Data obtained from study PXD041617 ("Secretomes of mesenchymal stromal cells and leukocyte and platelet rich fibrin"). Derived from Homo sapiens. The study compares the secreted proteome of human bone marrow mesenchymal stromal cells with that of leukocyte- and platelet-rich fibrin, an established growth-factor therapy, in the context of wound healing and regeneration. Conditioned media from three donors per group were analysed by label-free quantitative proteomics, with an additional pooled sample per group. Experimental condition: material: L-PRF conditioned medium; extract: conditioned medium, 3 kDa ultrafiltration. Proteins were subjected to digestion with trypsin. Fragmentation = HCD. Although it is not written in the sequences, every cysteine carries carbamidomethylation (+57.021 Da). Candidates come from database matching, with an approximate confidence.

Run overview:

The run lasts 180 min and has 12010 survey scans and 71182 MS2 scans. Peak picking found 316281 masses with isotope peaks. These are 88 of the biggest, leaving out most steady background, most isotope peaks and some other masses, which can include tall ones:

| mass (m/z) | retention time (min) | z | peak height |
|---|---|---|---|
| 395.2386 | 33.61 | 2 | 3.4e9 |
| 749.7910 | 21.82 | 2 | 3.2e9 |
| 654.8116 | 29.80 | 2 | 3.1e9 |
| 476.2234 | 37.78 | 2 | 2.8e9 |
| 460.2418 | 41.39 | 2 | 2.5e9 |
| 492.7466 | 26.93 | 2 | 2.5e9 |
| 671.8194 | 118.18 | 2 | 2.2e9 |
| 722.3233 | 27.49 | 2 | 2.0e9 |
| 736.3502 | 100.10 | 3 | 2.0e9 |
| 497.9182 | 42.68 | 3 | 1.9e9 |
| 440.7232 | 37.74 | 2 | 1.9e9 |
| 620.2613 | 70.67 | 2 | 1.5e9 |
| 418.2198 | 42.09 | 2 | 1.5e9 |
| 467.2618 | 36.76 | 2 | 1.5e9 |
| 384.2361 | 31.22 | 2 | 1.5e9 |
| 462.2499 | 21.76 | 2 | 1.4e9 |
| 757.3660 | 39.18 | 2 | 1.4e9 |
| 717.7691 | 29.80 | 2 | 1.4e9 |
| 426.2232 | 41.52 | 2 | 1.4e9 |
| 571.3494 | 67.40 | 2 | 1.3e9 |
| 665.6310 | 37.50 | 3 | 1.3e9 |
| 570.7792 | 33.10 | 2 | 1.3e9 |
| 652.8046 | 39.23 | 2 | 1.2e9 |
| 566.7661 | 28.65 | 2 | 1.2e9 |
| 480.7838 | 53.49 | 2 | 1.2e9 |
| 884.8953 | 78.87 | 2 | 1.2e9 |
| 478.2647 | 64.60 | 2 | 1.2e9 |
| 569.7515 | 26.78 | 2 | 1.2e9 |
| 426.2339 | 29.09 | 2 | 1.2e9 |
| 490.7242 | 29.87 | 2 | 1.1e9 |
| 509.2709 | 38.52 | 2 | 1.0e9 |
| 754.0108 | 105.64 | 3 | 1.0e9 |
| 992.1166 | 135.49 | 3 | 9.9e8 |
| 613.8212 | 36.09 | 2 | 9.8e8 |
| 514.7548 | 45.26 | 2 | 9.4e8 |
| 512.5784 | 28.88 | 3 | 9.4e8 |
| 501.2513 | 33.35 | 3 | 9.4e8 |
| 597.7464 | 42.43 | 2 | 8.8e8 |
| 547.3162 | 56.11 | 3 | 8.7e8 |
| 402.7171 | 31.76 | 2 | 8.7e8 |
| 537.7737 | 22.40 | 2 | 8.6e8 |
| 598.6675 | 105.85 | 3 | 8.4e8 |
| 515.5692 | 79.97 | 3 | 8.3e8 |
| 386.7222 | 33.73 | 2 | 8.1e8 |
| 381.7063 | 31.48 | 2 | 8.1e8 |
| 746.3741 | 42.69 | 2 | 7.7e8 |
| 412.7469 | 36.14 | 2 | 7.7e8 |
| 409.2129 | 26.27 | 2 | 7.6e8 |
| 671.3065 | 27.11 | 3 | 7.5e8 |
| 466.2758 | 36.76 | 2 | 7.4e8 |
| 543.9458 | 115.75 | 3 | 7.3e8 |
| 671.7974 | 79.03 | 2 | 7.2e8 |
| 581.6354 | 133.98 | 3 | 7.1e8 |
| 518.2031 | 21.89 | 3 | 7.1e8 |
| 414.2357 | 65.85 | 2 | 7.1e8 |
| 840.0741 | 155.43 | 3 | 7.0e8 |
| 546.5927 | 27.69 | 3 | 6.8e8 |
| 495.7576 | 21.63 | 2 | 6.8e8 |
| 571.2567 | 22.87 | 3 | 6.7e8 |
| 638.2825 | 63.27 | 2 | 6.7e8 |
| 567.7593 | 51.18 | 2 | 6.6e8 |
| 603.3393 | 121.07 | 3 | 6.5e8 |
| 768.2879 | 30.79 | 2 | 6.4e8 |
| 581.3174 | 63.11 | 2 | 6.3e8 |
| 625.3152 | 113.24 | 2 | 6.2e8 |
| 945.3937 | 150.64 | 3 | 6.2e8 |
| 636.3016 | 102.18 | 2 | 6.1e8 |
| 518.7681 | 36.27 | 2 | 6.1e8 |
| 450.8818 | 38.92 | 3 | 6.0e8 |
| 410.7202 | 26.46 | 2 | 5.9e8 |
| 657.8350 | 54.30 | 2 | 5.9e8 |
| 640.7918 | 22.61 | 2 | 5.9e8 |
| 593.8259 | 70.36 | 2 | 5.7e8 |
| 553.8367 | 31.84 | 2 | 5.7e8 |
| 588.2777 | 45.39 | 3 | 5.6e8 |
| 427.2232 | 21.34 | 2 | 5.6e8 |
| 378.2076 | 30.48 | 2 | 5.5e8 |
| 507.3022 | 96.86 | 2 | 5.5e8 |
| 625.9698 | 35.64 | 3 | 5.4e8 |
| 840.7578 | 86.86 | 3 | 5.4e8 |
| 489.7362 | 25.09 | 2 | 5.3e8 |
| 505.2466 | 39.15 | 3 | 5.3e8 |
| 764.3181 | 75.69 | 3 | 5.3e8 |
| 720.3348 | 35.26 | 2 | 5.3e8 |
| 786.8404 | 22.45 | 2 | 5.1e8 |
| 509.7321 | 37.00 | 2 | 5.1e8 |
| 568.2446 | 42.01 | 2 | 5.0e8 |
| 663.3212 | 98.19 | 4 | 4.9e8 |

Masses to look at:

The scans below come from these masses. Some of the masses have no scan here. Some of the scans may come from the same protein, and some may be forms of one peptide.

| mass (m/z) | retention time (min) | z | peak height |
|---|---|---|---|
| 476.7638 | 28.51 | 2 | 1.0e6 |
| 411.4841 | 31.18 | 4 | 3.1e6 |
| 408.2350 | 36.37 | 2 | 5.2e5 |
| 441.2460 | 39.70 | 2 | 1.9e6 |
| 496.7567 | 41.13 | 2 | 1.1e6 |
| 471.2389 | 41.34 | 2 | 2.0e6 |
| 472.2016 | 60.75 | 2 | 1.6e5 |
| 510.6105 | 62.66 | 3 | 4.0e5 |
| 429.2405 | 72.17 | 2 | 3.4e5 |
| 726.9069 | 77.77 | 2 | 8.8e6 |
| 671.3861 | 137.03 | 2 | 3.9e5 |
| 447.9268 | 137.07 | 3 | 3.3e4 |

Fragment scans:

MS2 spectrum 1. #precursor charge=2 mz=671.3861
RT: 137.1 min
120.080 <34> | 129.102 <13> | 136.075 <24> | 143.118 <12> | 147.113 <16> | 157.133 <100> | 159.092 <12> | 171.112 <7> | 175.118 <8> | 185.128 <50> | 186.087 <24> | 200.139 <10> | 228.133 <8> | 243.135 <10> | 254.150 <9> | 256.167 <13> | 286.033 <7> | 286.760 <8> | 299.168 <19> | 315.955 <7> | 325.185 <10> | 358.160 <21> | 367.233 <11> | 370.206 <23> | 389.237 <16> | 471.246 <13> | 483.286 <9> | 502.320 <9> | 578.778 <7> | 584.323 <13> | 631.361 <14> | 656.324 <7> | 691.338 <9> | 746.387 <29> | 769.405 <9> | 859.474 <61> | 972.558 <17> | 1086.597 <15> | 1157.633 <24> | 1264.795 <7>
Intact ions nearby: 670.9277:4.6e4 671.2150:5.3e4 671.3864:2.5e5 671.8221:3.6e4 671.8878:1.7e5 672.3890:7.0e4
Best candidate: AIANIIDEIIEK (0.99)
From: Apolipoprotein B-100 (APOB, P04114)
Labelled peaks: {"y1-H2O": 129.102, "y1": 147.113, "a2": 157.133, "b2": 185.128, "internal AN": 186.087, "internal NI-CO": 200.139, "internal NI": 228.133, "b3": 256.167, "internal IAN": 299.168, "internal IDE": 358.160, "b4": 370.206, "y3": 389.237, "internal IIDE": 471.246, "b5": 483.286, "y4": 502.320, "y5": 631.361, "y6": 746.387, "y7": 859.474, "y8": 972.558, "y9": 1086.597, "y10": 1157.633}

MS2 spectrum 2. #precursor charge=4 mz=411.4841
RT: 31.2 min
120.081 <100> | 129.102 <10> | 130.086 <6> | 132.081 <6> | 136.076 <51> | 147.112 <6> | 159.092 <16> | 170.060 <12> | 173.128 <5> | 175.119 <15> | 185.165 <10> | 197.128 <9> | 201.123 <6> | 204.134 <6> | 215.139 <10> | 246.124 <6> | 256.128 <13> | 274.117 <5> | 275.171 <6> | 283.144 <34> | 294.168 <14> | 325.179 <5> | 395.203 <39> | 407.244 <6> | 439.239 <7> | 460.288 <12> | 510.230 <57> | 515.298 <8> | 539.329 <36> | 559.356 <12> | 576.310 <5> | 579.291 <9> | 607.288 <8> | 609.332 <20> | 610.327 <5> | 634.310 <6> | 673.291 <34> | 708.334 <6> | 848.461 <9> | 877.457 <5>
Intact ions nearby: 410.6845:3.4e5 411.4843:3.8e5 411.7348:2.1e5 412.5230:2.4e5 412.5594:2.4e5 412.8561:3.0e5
Best candidate: RHIQNIDIQHLAGK (0.90)
From: Apolipoprotein B-100 (APOB, P04114)
Labelled peaks: {"y1-H2O": 129.102, "y1-NH3": 130.086, "y1": 147.112, "y2": 204.134, "y3": 275.171, "b2": 294.168, "b5++": 325.179, "b3": 407.244, "b7++": 439.239, "y11-NH3++": 610.327, "b7": 877.457}

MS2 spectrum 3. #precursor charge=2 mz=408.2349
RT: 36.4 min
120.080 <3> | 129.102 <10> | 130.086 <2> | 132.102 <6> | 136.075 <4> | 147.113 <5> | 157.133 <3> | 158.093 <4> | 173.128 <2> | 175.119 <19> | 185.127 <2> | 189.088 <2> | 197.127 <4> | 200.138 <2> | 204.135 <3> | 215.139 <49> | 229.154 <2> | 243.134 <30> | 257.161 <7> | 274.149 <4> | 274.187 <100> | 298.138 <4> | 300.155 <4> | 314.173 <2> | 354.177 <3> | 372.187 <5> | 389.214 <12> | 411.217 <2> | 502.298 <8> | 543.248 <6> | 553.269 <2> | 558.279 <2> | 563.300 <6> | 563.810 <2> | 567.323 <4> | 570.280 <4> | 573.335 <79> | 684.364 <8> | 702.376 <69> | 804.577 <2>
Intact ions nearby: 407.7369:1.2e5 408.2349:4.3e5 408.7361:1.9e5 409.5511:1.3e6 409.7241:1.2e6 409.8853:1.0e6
Best candidate: IEAIDVR (0.99)
From: Apolipoprotein B-100 (APOB, P04114)
Labelled peaks: {"internal AI-CO": 157.133, "y1-NH3": 158.093, "y1": 175.119, "internal AI": 185.127, "a2": 215.139, "b2": 243.134, "y2-NH3": 257.161, "y2": 274.187, "internal AID": 300.155, "b3": 314.173, "y3-NH3": 372.187, "y3": 389.214, "y4": 502.298, "y5": 573.335, "y6-H2O": 684.364, "y6": 702.376}

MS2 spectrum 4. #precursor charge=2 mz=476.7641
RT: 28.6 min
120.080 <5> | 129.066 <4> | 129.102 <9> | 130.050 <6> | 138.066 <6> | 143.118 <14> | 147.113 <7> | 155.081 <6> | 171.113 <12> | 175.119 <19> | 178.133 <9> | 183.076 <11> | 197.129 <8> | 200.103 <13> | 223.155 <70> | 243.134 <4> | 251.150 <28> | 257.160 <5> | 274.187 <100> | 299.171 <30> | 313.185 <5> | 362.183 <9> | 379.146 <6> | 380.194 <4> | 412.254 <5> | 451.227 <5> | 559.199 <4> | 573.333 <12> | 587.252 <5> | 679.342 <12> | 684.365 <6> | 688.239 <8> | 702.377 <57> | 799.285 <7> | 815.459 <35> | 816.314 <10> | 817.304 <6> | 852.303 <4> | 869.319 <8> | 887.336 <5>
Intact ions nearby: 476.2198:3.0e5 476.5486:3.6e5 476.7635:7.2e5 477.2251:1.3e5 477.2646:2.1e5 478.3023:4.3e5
Against scan 3, this peptide measures about 137.06 Da heavier. Shared peaks include scan 3's y1, y2, y5 and y6. Moved by the same mass: scan 3's b2 to 380.194 (b3 here), b3 to 451.227 (b4 here).
Best candidate: HIEAIDVR (0.99)
From: Apolipoprotein B-100 (APOB, P04114)
Labelled peaks: {"y1": 175.119, "a2": 223.155, "internal IE": 243.134, "b2": 251.150, "y2-NH3": 257.160, "y2": 274.187, "b3-H2O": 362.183, "b3": 380.194, "b4": 451.227, "y5": 573.333, "b6": 679.342, "y6-H2O": 684.365, "y6": 702.377, "y7": 815.459}

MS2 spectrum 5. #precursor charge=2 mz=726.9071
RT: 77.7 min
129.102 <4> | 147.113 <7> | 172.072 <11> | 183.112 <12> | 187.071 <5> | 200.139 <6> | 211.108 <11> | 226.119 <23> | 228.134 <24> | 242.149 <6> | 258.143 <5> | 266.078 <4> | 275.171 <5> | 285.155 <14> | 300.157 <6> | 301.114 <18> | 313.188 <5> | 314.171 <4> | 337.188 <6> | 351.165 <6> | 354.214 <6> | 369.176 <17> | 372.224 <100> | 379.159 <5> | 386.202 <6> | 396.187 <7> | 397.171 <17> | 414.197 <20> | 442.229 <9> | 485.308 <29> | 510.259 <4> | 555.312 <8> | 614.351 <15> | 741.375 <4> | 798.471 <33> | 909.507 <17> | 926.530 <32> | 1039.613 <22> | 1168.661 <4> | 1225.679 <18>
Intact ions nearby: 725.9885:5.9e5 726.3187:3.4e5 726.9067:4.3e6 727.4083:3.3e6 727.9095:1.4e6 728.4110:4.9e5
Best candidate: LNGEIQALELPQK (0.99)
From: Apolipoprotein B-100 (APOB, P04114)
Labelled peaks: {"y1-H2O": 129.102, "y1": 147.113, "internal NG": 172.072, "internal GE": 187.071, "a2": 200.139, "b2-NH3": 211.108, "internal PQ": 226.119, "b2": 228.134, "internal IQ": 242.149, "y2-NH3": 258.143, "y2": 275.171, "b3": 285.155, "internal GEI": 300.157, "internal NGE": 301.114, "internal IQA": 313.188, "internal ALE": 314.171, "y3-H2O": 354.214, "y3": 372.224, "a4": 386.202, "b4-H2O": 396.187, "b4-NH3": 397.171, "b4": 414.197, "internal EIQA": 442.229, "y4": 485.308, "b5-NH3": 510.259, "y5": 614.351, "y7": 798.471, "y8-NH3": 909.507, "y8": 926.530, "y9": 1039.613, "y10": 1168.661, "y11": 1225.679}

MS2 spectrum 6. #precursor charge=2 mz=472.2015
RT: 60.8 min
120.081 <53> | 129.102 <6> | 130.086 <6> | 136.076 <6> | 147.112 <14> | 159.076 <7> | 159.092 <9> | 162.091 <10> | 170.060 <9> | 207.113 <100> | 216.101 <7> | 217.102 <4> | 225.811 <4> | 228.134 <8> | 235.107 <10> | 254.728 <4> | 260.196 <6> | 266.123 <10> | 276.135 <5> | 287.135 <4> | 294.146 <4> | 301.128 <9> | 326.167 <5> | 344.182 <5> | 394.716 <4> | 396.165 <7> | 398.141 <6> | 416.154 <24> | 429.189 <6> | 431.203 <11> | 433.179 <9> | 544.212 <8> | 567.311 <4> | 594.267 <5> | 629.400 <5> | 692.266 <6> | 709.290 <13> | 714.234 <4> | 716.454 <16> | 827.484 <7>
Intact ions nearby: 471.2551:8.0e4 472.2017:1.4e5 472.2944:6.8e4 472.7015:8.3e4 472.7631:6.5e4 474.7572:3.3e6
Best candidate: SFDYHQF (0.70)
From: Apolipoprotein B-100 (APOB, P04114), if the peptide is right
Labelled peaks: {"immonium F": 120.081, "immonium Y": 136.076, "a2": 207.113, "b2": 235.107, "internal HQ": 266.123, "y2-H2O": 276.135, "y2": 294.146, "internal YH": 301.128, "internal DYH": 416.154, "internal YHQ": 429.189, "y3": 431.203, "internal DYHQ": 544.212, "y4": 594.267, "y5-NH3": 692.266, "y5": 709.290}

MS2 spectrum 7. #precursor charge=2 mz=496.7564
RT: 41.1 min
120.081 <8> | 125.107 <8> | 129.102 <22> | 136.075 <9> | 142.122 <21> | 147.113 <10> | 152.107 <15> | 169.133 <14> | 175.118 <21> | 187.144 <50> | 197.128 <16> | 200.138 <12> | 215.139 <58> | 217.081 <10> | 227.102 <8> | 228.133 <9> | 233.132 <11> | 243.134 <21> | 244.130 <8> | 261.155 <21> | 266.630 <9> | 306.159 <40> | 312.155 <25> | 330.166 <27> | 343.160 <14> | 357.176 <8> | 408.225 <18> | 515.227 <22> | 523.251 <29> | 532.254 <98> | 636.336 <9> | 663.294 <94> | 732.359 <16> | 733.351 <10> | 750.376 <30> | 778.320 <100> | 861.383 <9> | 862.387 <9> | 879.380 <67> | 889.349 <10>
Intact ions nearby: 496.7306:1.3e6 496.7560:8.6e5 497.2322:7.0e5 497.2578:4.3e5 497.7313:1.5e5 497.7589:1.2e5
Best candidate: IENIDFNK (0.99)
From: Apolipoprotein B-100 (APOB, P04114)
Labelled peaks: {"immonium F": 120.081, "y1-H2O": 129.102, "y1": 147.113, "a2": 215.139, "b2": 243.134, "y2-NH3": 244.130, "y2": 261.155, "internal NID": 343.160, "b3": 357.176, "y3": 408.225, "y4": 523.251, "y5": 636.336, "b6": 732.359, "y6-NH3": 733.351, "y6": 750.376, "y7-NH3": 862.387}

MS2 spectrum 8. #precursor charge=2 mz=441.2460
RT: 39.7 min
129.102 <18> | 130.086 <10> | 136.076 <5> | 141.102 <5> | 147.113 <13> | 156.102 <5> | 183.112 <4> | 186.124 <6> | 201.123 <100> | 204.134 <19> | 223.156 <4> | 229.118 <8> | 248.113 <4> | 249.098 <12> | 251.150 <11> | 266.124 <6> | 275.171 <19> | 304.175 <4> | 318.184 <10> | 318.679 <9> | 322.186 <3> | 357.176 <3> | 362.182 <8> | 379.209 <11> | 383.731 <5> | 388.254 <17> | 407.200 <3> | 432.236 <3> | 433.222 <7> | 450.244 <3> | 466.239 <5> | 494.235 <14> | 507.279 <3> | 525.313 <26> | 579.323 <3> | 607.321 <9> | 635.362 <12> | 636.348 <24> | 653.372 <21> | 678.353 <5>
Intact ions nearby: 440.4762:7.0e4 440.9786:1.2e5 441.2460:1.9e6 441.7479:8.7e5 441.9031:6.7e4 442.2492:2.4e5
Compared with scan 2, the neutral mass is about 761.43 Da lighter. The peaks in common include that scan's y1, y2 and y3.
Best candidate: DIQHLAGK (0.99)
From: Apolipoprotein B-100 (APOB, P04114)
Labelled peaks: {"y1-H2O": 129.102, "y1-NH3": 130.086, "y1": 147.113, "y2-H2O": 186.124, "a2": 201.123, "y2": 204.134, "internal HL-CO": 223.156, "b2": 229.118, "internal HL": 251.150, "internal QH": 266.124, "y3": 275.171, "y6-NH3++": 318.679, "internal HLA": 322.186, "b3": 357.176, "internal IQH": 379.209, "y7++": 383.731, "y4": 388.254, "prec-H2O++": 432.236, "internal QHLA": 450.244, "a4": 466.239, "b4": 494.235, "y5": 525.313, "a5": 579.323, "b5": 607.321, "y6-NH3": 636.348, "y6": 653.372, "b6": 678.353}

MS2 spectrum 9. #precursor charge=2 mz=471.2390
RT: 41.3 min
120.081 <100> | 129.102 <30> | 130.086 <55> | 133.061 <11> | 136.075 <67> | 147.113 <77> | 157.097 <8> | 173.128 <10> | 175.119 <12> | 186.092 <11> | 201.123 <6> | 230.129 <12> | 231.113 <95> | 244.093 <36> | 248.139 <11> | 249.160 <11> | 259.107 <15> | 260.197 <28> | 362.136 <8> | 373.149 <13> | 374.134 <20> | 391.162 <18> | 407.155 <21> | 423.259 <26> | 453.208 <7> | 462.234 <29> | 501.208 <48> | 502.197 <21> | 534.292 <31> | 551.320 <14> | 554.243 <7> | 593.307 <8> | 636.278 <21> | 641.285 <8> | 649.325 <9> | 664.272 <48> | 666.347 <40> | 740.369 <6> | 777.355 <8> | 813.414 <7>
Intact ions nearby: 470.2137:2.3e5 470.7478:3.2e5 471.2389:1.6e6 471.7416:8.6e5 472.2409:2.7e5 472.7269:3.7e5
Best candidate: QFDQYIK (0.99)
From: Apolipoprotein B-100 (APOB, P04114)
Labelled peaks: {"immonium F": 120.081, "y1-H2O": 129.102, "y1-NH3": 130.086, "immonium Y": 136.075, "y1": 147.113, "internal DQ": 244.093, "a2": 248.139, "b2-NH3": 259.107, "y2": 260.197, "b3-H2O": 373.149, "b3-NH3": 374.134, "b3": 391.162, "internal DQY": 407.155, "y3": 423.259, "prec-H2O++": 462.234, "b4-H2O": 501.208, "b4-NH3": 502.197, "y4-NH3": 534.292, "y4": 551.320, "y5-NH3": 649.325, "b5-H2O": 664.272, "y5": 666.347, "b6-H2O": 777.355, "y6": 813.414}

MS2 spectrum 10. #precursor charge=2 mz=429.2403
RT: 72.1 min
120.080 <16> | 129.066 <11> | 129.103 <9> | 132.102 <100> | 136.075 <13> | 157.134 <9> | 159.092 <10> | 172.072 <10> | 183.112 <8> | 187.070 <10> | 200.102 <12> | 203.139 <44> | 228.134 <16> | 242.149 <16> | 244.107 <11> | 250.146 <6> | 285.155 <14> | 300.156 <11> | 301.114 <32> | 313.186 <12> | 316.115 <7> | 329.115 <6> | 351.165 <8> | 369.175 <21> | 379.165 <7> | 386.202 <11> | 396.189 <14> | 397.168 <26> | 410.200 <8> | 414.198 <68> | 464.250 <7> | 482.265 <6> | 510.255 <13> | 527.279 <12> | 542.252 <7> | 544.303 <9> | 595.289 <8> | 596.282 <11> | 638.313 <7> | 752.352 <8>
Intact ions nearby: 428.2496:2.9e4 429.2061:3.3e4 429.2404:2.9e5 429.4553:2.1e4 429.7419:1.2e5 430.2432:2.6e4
Compared with scan 5, the neutral mass is about 595.33 Da lighter. Shared peaks include that scan's b2, b3 and b4. Shifted by that mass: that scan's y7 to 203.139 (y2 here).
Best candidate: LNGEIQAL (0.98)
From: Apolipoprotein B-100 (APOB, P04114) (or a close relative)
Labelled peaks: {"y1": 132.102, "internal NG": 172.072, "internal GE": 187.070, "internal QA": 200.102, "y2": 203.139, "b2": 228.134, "internal IQ": 242.149, "b3": 285.155, "internal GEI": 300.156, "internal NGE": 301.114, "y3-H2O": 313.186, "a4": 386.202, "b4-H2O": 396.189, "b4-NH3": 397.168, "b4": 414.198, "b5-NH3": 510.255, "b5": 527.279, "b6-NH3": 638.313}

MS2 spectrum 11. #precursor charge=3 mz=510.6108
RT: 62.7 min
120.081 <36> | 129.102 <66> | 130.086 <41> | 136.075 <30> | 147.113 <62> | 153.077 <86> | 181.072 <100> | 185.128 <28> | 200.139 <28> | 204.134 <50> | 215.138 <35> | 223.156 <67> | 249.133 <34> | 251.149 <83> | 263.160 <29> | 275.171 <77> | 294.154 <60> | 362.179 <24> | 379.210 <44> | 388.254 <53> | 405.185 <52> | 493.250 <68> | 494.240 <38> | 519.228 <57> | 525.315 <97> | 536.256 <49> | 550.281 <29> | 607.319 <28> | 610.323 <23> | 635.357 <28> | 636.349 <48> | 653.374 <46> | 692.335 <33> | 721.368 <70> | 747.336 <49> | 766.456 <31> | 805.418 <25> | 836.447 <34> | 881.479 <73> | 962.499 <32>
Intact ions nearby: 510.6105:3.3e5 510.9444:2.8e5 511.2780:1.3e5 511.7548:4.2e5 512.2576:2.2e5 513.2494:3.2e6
Compared with scan 2, the neutral mass is about 113.10 Da lighter. The peaks in common include that scan's y1, y2 and y3. Shifted by that mass: scan 2's b2 to 181.072 (b1 here), b3 to 294.154 (b2 here).
Best candidate: (+43.01)-HIQNIDIQHLAGK (0.85)
From: Apolipoprotein B-100 (APOB, P04114)
Labelled peaks: {"y1-H2O": 129.102, "y1-NH3": 130.086, "y1": 147.113, "a1": 153.077, "b1": 181.072, "internal LA": 185.128, "y2": 204.134, "internal HL-CO": 223.156, "internal HL": 251.149, "y5++": 263.160, "y3": 275.171, "b2": 294.154, "internal IQH": 379.210, "y4": 388.254, "b3-NH3": 405.185, "b4-NH3": 519.228, "y5": 525.315, "b4": 536.256, "y11-NH3++": 610.323, "y6-NH3": 636.349, "y6": 653.374, "b6-NH3": 747.336, "y7": 766.456, "y8": 881.479}

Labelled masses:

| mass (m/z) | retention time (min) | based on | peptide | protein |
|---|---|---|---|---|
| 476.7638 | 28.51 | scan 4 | HIEAIDVR | APOB |
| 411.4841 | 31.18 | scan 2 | RHIQNIDIQHLAGK | APOB |
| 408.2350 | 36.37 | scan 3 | IEAIDVR | APOB |
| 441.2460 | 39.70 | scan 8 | DIQHLAGK | APOB |
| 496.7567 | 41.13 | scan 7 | IENIDFNK | APOB |
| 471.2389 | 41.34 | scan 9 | QFDQYIK | APOB |
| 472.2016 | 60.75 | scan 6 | SFDYHQF (uncertain) | APOB, if the peptide is right |
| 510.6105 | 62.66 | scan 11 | (+43.01)-HIQNIDIQHLAGK | APOB |
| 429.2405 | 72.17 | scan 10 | LNGEIQAL | APOB (or a close relative) |
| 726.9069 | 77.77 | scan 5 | LNGEIQALELPQK | APOB |
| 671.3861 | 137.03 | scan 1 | AIANIIDEIIEK | APOB |
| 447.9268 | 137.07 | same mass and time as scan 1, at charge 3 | AIANIIDEIIEK | APOB |

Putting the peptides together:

- Scans 1, 2, 3, 4, 5, 7, 8, 9, 10 and 11: 10 peptides of Apolipoprotein B-100 (APOB, P04114). These scans cover residues 2180-2186, 2197-2208, 2233-2240, 2271-2284, 2288-2295 and 2450-2462 of its 4563 residues. 1 of the peptides could also come from a close relative. Scan 6 may belong here too.